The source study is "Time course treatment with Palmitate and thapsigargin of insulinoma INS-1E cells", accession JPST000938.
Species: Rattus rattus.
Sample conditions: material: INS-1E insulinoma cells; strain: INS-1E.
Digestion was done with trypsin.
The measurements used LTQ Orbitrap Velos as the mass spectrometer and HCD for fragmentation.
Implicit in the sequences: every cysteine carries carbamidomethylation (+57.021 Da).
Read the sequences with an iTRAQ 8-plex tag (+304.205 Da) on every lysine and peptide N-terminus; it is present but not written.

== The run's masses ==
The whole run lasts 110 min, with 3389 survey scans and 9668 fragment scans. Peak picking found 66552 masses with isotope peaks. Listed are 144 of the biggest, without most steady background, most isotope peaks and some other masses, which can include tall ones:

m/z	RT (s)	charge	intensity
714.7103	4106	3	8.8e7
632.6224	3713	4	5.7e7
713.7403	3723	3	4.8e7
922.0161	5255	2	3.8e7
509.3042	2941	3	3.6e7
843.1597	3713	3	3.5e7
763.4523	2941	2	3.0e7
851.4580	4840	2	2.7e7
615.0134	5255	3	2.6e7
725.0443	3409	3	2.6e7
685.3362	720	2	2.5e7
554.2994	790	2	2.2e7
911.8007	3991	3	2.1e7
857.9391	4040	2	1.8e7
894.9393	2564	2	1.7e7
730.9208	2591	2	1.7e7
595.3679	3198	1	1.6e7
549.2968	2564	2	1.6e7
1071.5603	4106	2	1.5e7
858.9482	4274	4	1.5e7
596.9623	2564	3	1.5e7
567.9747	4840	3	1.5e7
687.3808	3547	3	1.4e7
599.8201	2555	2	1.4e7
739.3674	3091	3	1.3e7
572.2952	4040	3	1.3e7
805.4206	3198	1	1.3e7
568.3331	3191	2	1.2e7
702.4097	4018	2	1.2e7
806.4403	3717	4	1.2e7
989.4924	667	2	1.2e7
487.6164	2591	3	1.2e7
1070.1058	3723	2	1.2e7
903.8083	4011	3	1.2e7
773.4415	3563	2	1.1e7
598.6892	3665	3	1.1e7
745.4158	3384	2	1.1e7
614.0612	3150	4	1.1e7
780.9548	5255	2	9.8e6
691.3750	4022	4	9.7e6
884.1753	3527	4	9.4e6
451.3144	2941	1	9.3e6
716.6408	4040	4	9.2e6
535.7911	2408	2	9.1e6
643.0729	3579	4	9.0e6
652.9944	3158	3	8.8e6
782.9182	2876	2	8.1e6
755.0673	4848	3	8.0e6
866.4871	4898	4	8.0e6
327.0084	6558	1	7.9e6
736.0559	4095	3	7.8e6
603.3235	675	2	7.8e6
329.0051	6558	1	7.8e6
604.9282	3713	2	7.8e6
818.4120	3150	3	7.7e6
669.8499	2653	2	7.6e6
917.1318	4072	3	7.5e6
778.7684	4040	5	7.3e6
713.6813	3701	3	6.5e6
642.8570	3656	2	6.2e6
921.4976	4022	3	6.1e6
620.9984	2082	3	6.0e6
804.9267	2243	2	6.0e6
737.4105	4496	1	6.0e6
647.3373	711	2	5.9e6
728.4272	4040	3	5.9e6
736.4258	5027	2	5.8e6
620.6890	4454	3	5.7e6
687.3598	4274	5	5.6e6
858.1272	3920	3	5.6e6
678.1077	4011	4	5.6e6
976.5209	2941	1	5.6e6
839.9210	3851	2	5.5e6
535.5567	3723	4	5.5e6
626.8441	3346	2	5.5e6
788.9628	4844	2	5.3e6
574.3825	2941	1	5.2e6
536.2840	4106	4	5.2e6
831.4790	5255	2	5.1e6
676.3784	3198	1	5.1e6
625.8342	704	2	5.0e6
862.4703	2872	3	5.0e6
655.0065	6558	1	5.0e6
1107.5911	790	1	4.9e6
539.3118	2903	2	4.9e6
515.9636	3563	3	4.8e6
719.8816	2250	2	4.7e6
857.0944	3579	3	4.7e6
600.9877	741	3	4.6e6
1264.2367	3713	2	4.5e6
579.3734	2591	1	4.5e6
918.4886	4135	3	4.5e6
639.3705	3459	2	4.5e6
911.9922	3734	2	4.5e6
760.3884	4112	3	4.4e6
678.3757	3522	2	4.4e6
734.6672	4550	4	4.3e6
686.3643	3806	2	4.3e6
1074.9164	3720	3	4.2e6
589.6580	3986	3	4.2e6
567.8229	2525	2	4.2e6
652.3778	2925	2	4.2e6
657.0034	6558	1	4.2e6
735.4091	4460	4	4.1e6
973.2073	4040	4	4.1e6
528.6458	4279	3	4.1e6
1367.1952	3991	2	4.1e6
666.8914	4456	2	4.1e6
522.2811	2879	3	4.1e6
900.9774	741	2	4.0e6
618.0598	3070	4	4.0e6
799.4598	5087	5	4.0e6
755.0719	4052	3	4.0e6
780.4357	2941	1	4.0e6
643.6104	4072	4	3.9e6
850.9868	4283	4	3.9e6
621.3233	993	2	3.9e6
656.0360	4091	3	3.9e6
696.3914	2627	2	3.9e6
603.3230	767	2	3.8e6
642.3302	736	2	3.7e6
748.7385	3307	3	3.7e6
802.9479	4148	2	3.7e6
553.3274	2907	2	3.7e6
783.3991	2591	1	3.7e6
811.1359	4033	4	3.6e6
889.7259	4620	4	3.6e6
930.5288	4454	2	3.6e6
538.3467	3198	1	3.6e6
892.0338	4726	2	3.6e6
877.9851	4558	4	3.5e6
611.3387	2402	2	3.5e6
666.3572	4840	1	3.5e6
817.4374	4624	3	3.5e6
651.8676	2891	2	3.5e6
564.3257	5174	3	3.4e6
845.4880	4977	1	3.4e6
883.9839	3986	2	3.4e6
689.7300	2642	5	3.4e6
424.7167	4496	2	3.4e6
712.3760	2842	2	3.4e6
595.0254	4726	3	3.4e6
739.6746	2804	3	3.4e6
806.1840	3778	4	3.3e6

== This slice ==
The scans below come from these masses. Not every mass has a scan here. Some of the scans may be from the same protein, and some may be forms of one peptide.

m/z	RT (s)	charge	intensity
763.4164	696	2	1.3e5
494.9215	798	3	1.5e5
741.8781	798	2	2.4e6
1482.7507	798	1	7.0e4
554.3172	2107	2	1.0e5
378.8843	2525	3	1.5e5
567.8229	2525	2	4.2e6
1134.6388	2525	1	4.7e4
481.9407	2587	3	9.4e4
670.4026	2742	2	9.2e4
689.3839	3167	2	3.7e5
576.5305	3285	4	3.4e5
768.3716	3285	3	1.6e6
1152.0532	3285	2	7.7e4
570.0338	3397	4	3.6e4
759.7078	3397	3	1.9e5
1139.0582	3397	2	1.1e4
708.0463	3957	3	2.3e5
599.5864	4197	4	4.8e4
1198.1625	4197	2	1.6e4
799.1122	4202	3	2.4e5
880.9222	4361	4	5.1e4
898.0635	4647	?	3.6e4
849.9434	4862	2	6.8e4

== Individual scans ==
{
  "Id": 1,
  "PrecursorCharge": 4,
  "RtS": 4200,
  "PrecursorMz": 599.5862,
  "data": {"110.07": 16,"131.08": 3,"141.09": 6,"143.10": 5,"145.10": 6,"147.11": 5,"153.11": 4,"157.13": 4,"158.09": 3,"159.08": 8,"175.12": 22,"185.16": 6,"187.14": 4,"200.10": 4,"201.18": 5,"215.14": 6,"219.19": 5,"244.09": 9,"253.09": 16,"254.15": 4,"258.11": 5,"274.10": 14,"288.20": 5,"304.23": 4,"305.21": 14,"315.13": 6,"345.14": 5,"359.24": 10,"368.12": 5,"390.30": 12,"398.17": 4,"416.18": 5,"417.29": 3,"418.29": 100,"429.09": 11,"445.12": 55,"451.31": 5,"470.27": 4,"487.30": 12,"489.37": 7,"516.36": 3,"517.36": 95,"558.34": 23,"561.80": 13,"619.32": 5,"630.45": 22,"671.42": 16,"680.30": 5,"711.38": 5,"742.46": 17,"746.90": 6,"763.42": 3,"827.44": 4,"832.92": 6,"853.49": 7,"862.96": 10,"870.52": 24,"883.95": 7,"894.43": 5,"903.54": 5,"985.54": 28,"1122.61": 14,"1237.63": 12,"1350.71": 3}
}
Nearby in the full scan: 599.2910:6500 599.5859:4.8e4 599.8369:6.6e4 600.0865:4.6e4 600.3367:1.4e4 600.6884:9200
Sequence: IVITGDAALDHDQALAQAIR
Conf.: 0.99
Other contenders: -
Fragment annotation: b1 at 418.29 | b2 at 517.36 | y9 at 985.54 | y8 at 870.52 | y5 at 558.34 | y1 at 175.12 | b3 at 630.45 | y7 at 742.46 | immonium H at 110.07 | internal-DH at 253.09 | y6 at 671.42 | intact tag at 305.21 | y10 at 1122.61 | internal-TGD at 274.10 | y10 2+ at 561.80 | y4 at 487.30 | a1 at 390.30 | y11 at 1237.63 | y3 at 359.24 | b14 2+ at 862.96 | internal-DQ at 244.09 | internal-TG at 159.08 | a2 at 489.37 | y8-NH3 at 853.49 | y16 2+ at 832.92 | internal-IT at 215.14 | internal-DQA at 315.13 | y14 2+ at 746.90 | internal-DHD at 368.12 | b6 at 903.54 | internal-DAA at 258.11 | y2 at 288.20 | y13 2+ at 711.38 | y11 2+ at 619.32 | internal-TGDA at 345.14 | internal-IT-CO at 187.14 | internal-QA at 200.10 | b13 2+ at 827.44 | y4-NH3 at 470.27 | internal-TG-CO at 131.08 | y1-NH3 at 158.09 | y12 at 1350.71 | b12 2+ at 763.42

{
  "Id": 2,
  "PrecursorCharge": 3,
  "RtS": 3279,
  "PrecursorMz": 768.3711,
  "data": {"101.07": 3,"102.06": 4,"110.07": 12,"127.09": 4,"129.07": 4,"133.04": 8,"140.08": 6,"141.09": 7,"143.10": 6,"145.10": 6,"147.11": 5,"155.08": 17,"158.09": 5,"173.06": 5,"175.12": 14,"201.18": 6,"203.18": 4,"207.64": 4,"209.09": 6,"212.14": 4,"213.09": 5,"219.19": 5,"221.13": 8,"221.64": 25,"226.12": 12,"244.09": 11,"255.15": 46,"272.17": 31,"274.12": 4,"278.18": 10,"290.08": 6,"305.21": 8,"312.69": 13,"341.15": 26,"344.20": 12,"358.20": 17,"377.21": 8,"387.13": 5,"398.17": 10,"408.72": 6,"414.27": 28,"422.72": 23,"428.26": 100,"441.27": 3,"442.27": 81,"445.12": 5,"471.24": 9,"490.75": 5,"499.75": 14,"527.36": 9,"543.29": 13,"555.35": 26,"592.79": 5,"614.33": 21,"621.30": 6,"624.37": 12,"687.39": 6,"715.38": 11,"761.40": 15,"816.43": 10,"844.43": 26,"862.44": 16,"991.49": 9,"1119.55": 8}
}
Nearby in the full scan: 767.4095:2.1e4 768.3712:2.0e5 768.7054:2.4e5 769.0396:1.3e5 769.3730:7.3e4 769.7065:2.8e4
Sequence: HLCEPGADGAETFADGVPR
Conf.: 0.99
Other contenders: -
Fragment annotation: y4 at 428.26 | b1 at 442.27 | y2-NH3 at 255.15 | y2 at 272.17 | a1 at 414.27 | b2 at 555.35 | b4 at 844.43 | internal-PGAD at 341.15 | b1 2+ at 221.64 | b4 2+ at 422.72 | y6 at 614.33 | b3 2+ at 358.20 | internal-PG at 155.08 | y8 at 862.44 | y7 at 761.40 | b6 2+ at 499.75 | y1 at 175.12 | y5 at 543.29 | internal-PGA at 226.12 | immonium H at 110.07 | b3 at 715.38 | internal-GAD at 244.09 | b2 2+ at 278.18 | a4 at 816.43 | internal-PGADG at 398.17 | a2 at 527.36 | y9 at 991.49 | b5 2+ at 471.24 | immonium C(cam) at 133.04 | intact tag at 305.21 | y11 at 1119.55 | a3 at 687.39 | b9 2+ at 621.30 | internal-CE at 290.08 | b8 2+ at 592.79 | internal-DG at 173.06 | b6-H2O 2+ at 490.75 | y1-NH3 at 158.09 | internal-CEP at 387.13 | immonium E at 102.06 | internal-LC at 274.12 | internal-PG-CO at 127.09 | internal-GA at 129.07 | internal-GA-CO at 101.07

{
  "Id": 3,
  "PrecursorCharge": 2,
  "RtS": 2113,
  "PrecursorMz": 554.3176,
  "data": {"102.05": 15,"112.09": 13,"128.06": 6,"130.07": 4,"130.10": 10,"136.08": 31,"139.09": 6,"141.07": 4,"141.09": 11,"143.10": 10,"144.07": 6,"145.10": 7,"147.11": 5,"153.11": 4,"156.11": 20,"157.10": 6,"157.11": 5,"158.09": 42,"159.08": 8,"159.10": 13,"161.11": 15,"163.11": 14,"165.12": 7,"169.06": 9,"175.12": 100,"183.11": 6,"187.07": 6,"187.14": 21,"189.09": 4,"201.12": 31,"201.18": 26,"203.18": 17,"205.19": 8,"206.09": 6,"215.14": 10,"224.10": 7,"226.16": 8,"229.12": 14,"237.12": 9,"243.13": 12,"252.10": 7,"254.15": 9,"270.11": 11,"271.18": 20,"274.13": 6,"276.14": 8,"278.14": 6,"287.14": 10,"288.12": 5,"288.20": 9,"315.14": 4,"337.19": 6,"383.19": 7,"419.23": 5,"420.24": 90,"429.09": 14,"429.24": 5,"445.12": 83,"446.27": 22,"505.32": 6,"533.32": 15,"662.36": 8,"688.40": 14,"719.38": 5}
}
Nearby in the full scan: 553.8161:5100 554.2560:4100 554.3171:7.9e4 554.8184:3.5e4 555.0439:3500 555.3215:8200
Sequence: DLEGTIR
Conf.: 0.99
Other contenders: -
Fragment annotation: y1 at 175.12 | b1 at 420.24 | y1-NH3 at 158.09 | y4 at 446.27 | y2-NH3 at 271.18 | immonium E at 102.05 | b2 at 533.32 | y6 at 688.40 | immonium R-NH3 at 112.09 | internal-EGT-H2O at 270.11 | y2 at 288.20 | b3 at 662.36 | a2 at 505.32 | y1-H2O at 157.11 | internal-EGT at 288.12 | y4-NH3 at 429.24 | b4 at 719.38

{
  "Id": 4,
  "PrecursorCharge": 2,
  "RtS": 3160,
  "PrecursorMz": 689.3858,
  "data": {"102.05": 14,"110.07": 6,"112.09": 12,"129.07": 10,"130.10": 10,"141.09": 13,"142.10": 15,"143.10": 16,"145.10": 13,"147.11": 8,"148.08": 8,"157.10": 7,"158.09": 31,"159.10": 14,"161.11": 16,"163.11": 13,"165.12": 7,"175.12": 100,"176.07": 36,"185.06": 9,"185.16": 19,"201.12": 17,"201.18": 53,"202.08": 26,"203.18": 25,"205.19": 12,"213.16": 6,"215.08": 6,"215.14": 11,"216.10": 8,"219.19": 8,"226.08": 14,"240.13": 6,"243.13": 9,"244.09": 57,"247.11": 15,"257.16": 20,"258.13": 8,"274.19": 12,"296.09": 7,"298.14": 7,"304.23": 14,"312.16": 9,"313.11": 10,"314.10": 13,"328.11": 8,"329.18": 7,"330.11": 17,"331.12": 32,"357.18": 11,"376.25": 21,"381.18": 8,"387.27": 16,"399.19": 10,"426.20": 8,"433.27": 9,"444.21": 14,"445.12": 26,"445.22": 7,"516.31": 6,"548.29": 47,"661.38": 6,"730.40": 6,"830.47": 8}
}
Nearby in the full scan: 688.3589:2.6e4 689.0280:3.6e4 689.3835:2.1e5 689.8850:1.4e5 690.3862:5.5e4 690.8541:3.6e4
Sequence: AGDLSNELVR
Conf.: 0.99
Other contenders: -
Fragment annotation: y1 at 175.12 | b3 at 548.29 | internal-SNE at 331.12 | y1-NH3 at 158.09 | b1 at 376.25 | y2-NH3 at 257.16 | y3 at 387.27 | internal-LSNE at 444.21 | immonium E at 102.05 | immonium R-NH3 at 112.09 | y2 at 274.19 | internal-NEL at 357.18 | internal-SNE-H2O at 313.11 | b2 at 433.27 | y7 at 830.47 | y4 at 516.31 | b5-H2O at 730.40 | b4 at 661.38

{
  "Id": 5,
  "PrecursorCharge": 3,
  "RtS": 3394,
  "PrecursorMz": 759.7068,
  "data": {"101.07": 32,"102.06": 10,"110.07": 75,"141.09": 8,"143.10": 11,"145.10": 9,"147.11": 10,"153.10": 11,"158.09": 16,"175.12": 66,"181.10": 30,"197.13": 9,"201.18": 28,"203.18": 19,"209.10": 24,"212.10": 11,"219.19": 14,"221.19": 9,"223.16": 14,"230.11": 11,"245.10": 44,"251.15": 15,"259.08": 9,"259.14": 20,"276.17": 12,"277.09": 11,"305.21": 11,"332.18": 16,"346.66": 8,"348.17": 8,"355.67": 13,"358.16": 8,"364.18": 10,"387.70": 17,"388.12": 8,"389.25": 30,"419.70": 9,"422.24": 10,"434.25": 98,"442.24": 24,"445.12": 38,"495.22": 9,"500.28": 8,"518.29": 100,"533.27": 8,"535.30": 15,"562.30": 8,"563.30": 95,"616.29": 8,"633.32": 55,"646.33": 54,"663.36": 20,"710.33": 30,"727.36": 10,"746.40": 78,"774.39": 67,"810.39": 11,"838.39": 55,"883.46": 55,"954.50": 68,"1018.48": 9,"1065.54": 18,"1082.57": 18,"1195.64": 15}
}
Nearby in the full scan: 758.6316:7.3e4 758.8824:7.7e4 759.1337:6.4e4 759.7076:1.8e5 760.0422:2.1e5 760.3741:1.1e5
Sequence: EEM[Oxidation]QPM[Oxidation]LQAHLDELTR
Conf.: 0.99
Other contenders: -
Fragment annotation: y4 at 518.29 | b1 at 434.25 | b2 at 563.30 | y6 at 746.40 | immonium H at 110.07 | y8 at 954.50 | b4-CH4SO at 774.39 | y1 at 175.12 | y5 at 633.32 | y7 at 883.46 | b4 at 838.39 | b3-CH4SO at 646.33 | internal-PM[Oxidation] at 245.10 | immonium Q at 101.07 | y3 at 389.25 | b3 at 710.33 | y7 2+ at 442.24 | internal-AH at 209.10 | y2-NH3 at 259.14 | y9 at 1082.57 | y9-NH3 at 1065.54 | y1-NH3 at 158.09 | y10 at 1195.64 | a2 at 535.30 | internal-HL at 251.15 | internal-HL-CO at 223.16 | y2 at 276.17 | intact tag at 305.21 | internal-EM[Oxidation] at 277.09 | a4 at 810.39 | immonium E at 102.06 | internal-HLDE at 495.22 | b6-CH4SO at 1018.48 | internal-EM[Oxidation]-H2O at 259.08 | internal-LDE at 358.16 | y9-NH3 2+ at 533.27 | y4-H2O at 500.28 | y5-NH3 at 616.29

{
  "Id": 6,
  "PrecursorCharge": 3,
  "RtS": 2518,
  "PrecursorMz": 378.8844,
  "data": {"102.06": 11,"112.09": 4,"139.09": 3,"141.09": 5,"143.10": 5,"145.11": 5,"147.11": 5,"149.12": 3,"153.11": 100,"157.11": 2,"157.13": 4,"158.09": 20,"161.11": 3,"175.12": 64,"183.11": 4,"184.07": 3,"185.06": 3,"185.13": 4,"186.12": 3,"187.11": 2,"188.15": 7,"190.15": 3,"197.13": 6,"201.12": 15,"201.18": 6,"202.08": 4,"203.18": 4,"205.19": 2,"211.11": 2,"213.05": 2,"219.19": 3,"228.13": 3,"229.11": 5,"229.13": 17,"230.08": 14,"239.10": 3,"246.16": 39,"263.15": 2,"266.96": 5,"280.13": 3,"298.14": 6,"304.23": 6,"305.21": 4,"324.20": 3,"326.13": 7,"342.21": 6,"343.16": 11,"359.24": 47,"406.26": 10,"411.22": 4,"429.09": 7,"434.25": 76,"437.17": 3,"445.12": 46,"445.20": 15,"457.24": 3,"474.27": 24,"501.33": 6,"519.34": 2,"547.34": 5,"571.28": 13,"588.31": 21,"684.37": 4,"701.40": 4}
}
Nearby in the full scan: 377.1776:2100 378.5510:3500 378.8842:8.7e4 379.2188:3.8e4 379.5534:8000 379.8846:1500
Sequence: ELNDLAR
Conf.: 0.99
Other contenders: -
Fragment annotation: b1 at 434.25 | y1 at 175.12 | y3 at 359.24 | y2 at 246.16 | y4 at 474.27 | y5 at 588.31 | y1-NH3 at 158.09 | y2-NH3 at 229.13 | internal-ND at 230.08 | y5-NH3 at 571.28 | internal-LND at 343.16 | immonium E at 102.06 | a1 at 406.26 | y3-NH3 at 342.21 | b2 at 547.34 | internal-LA at 185.13 | y6 at 701.40 | intact tag at 305.21 | internal-ND-CO at 202.08 | immonium R-NH3 at 112.09 | y6-NH3 at 684.37 | internal-LA-CO at 157.13 | internal-LN at 228.13 | y4-NH3 at 457.24 | y1-H2O at 157.11 | a2 at 519.34

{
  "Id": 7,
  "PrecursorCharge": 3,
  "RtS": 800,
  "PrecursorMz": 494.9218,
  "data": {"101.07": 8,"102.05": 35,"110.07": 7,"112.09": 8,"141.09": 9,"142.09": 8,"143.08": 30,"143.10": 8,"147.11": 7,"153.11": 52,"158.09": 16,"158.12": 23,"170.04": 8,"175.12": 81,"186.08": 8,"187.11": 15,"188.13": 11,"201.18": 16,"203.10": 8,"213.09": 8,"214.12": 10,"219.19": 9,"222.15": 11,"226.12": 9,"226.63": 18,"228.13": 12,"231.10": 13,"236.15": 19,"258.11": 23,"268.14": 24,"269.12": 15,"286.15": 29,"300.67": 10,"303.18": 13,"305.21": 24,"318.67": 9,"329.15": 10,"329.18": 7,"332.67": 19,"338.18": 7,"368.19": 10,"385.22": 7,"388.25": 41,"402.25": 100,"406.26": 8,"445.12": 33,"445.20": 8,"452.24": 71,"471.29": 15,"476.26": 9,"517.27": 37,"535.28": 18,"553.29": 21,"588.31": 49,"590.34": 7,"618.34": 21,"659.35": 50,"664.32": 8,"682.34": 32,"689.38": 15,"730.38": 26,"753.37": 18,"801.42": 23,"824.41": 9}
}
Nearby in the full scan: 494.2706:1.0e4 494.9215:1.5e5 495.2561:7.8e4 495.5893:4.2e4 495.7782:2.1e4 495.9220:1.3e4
Sequence: M[Oxidation]TEAAAADVQR
Conf.: 0.99
Other contenders: -
Fragment annotation: y3 at 402.25 | y1 at 175.12 | b1 at 452.24 | y6 at 659.35 | y5 at 588.31 | y4 at 517.27 | immonium E at 102.05 | b3 at 682.34 | internal-AA at 143.08 | y2-NH3 at 286.15 | y7 at 730.38 | intact tag at 305.21 | internal-AAD at 258.11 | y8 at 801.42 | b3-CH4SO at 618.34 | b2 at 553.29 | b4 at 753.37 | b2-H2O at 535.28 | y1-NH3 at 158.09 | b4-CH4SO at 689.38 | y2 at 303.18 | internal-TE at 231.10 | internal-VQ at 228.13 | internal-AAA at 214.12 | internal-AAAD at 329.15 | b5 at 824.41 | immonium R-NH3 at 112.09 | b3-H2O at 664.32 | internal-TE-H2O at 213.09 | internal-TE-CO at 203.10 | immonium Q at 101.07 | y3-NH3 at 385.22

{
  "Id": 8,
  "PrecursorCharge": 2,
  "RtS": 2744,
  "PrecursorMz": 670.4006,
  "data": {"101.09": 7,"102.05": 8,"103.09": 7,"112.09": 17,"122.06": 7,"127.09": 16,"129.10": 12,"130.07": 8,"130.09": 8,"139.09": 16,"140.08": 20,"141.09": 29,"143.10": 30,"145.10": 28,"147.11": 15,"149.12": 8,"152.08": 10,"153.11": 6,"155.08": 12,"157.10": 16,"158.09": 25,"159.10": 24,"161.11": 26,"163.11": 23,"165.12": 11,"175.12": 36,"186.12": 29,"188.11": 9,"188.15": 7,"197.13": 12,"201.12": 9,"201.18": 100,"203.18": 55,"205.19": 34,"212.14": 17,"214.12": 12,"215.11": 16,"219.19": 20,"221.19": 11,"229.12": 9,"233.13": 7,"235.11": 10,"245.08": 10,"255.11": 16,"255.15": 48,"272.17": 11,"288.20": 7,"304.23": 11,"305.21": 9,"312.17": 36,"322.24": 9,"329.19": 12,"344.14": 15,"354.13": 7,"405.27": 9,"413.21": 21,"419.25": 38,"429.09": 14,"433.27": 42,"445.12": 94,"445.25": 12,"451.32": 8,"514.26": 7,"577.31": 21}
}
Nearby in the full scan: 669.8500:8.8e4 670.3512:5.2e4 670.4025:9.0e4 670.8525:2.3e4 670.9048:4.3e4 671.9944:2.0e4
Sequence: none found

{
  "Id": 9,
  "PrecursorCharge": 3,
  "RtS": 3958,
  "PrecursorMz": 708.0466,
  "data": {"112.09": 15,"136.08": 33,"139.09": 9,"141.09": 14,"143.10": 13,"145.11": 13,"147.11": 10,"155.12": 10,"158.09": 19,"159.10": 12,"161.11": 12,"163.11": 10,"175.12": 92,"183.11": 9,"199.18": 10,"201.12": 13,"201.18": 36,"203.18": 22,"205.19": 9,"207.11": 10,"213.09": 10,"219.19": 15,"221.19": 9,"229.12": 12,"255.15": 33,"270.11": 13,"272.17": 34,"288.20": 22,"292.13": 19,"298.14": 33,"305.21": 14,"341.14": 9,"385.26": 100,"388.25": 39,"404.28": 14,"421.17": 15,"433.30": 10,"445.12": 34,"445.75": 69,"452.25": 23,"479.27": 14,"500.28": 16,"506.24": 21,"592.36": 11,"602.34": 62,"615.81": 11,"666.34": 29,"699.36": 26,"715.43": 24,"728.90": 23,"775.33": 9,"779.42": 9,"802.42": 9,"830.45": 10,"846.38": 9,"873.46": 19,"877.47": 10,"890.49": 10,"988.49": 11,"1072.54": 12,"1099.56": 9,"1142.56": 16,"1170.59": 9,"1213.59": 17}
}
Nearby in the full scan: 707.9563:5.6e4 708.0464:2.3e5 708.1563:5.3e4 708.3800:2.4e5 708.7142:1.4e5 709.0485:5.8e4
Sequence: M[Oxidation]VDLLAGPDAYRDLPR
Conf.: 0.99
Other contenders: -
Fragment annotation: y3 at 385.26 | y1 at 175.12 | y7 2+ at 445.75 | b3-CH4SO at 602.34 | y2 at 272.17 | immonium Y at 136.08 | y2-NH3 at 255.15 | b3 at 666.34 | b4-CH4SO at 715.43 | y13 2+ at 728.90 | b1 at 452.25 | internal-DAYR at 506.24 | y7-NH3 at 873.46 | y1-NH3 at 158.09 | y11-NH3 at 1213.59 | y4 at 500.28 | y10-NH3 at 1142.56 | immonium R-NH3 at 112.09 | intact tag at 305.21 | internal-DL-CO at 201.12 | internal-GPD at 270.11 | internal-DL at 229.12 | y11 2+ at 615.81 | y8-NH3 at 988.49 | y7 at 890.49 | internal-PD at 213.09 | b4 at 779.42 | internal-AGPD at 341.14 | y6-NH3 at 802.42

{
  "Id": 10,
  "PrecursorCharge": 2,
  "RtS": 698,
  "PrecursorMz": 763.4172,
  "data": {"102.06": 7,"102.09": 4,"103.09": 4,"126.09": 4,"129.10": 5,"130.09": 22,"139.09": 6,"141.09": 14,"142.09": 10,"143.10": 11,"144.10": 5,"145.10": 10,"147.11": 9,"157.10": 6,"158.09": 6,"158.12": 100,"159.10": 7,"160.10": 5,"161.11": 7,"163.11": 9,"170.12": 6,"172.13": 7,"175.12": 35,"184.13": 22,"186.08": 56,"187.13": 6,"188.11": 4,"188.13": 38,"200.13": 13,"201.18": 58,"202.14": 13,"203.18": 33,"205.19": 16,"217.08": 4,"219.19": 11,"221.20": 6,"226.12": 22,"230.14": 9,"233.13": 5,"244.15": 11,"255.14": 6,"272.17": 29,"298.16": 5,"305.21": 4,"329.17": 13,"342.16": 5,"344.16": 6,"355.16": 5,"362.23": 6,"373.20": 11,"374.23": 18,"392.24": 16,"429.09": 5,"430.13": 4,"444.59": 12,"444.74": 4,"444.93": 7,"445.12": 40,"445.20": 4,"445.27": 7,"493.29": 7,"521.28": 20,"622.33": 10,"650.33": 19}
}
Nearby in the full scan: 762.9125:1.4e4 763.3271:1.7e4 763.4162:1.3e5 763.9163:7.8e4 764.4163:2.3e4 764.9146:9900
Sequence: SEEAPQEK
Conf.: 0.90
Other contenders: -
Fragment annotation: b2 at 521.28 | b3 at 650.33 | b1 at 392.24 | a3 at 622.33 | a2 at 493.29 | immonium E at 102.06 | intact tag at 305.21

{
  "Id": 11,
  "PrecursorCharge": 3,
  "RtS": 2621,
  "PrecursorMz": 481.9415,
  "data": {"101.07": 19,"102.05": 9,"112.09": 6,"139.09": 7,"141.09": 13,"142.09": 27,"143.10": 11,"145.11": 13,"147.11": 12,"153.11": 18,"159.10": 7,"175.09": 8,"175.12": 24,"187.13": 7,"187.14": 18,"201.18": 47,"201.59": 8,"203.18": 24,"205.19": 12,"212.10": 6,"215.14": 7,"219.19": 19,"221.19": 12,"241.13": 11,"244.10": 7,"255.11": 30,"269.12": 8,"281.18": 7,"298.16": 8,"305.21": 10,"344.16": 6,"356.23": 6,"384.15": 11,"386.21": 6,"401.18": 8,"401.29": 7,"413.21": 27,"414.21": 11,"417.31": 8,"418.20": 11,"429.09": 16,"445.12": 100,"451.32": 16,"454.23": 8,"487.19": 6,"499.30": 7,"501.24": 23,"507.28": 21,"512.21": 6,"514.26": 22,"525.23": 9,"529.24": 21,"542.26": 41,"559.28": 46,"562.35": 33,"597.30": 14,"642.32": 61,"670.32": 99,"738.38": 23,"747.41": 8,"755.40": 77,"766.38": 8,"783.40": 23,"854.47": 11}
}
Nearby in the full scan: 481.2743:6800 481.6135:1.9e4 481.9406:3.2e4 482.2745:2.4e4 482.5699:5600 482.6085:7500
Sequence: unassigned

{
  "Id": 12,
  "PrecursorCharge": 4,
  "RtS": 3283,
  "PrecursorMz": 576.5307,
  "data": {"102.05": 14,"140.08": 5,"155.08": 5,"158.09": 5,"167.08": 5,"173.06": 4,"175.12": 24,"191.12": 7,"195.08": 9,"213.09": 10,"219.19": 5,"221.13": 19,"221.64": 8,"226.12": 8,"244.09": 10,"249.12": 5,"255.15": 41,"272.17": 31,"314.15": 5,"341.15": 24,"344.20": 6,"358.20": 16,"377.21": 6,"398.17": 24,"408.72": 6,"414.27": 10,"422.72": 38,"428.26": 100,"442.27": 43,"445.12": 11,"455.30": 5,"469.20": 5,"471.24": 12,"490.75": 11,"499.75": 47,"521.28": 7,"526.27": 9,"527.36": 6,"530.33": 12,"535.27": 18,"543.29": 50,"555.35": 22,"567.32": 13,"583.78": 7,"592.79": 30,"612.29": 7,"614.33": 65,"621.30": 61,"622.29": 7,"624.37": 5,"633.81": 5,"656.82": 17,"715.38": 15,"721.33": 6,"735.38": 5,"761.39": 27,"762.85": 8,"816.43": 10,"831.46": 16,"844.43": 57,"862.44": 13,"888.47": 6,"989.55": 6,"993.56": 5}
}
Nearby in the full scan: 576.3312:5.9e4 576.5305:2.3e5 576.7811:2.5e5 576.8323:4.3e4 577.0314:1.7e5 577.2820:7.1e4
Same neutral mass as scan 2, in a different charge state and at about the same time. Shared peaks include that scan's b9 2+, y1, y2, y4, y5, y6, y7 and y8.
Sequence: HLCEPGADGAETFADGVPR
Conf.: 0.99
Other contenders: -
Fragment annotation: y4 at 428.26 | y6 at 614.33 | b9 2+ at 621.30 | b4 at 844.43 | y5 at 543.29 | b6 2+ at 499.75 | b1 at 442.27 | y2-NH3 at 255.15 | b4 2+ at 422.72 | y2 at 272.17 | b8 2+ at 592.79 | y7 at 761.39 | internal-PGAD at 341.15 | y1 at 175.12 | internal-PGADG at 398.17 | b2 at 555.35 | internal-TF-CO at 221.13 | b7 2+ at 535.27 | b10 2+ at 656.82 | b3 2+ at 358.20 | b3 at 715.38 | immonium E at 102.05 | y8 at 862.44 | b5 2+ at 471.24 | b6-H2O 2+ at 490.75 | a4 at 816.43 | internal-GAD at 244.09 | a1 at 414.27 | y5-NH3 at 526.27 | b1 2+ at 221.64 | internal-PGA at 226.12 | b12-H2O 2+ at 762.85 | b9-H2O 2+ at 612.29 | b8-H2O 2+ at 583.78 | a2 at 527.36 | b11 2+ at 721.33 | y1-NH3 at 158.09 | internal-PG at 155.08 | internal-PGADGA at 469.20 | internal-TF at 249.12 | internal-DG at 173.06

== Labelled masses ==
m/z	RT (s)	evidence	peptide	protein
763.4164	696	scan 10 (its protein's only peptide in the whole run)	SEEAPQEK	Rims2 (rests on one peptide)
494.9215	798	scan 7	M[Oxidation]TEAAAADVQR	Cndp2
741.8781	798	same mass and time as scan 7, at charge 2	M[Oxidation]TEAAAADVQR	Cndp2
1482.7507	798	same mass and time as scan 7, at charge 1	M[Oxidation]TEAAAADVQR	Cndp2
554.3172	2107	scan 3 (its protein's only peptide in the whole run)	DLEGTIR	Niban1 (rests on one peptide)
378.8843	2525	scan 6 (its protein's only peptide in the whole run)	ELNDLAR	Ube2d2 (rests on one peptide)
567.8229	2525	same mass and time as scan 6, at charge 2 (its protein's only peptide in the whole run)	ELNDLAR	Ube2d2 (rests on one peptide)
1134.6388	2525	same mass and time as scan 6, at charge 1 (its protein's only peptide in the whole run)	ELNDLAR	Ube2d2 (rests on one peptide)
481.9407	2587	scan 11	not assigned	-
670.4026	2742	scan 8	not assigned	-
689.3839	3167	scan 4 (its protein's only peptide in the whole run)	AGDLSNELVR	Tns3 (rests on one peptide)
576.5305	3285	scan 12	HLCEPGADGAETFADGVPR	Chd4
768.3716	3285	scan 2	HLCEPGADGAETFADGVPR	Chd4
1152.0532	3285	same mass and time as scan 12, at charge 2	HLCEPGADGAETFADGVPR	Chd4
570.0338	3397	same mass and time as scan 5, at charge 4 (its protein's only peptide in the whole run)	EEM[Oxidation]QPM[Oxidation]LQAHLDELTR	Robo2 (rests on one peptide)
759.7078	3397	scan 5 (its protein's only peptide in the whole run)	EEM[Oxidation]QPM[Oxidation]LQAHLDELTR	Robo2 (rests on one peptide)
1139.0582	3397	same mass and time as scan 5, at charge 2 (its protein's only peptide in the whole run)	EEM[Oxidation]QPM[Oxidation]LQAHLDELTR	Robo2 (rests on one peptide)
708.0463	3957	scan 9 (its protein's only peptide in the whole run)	M[Oxidation]VDLLAGPDAYRDLPR	Cdk5rap1 (rests on one peptide)
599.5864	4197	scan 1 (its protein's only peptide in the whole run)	IVITGDAALDHDQALAQAIR	Epb41l2 (rests on one peptide)
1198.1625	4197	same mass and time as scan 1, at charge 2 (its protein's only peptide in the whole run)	IVITGDAALDHDQALAQAIR	Epb41l2 (rests on one peptide)
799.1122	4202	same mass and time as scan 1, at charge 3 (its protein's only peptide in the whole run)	IVITGDAALDHDQALAQAIR	Epb41l2 (rests on one peptide)
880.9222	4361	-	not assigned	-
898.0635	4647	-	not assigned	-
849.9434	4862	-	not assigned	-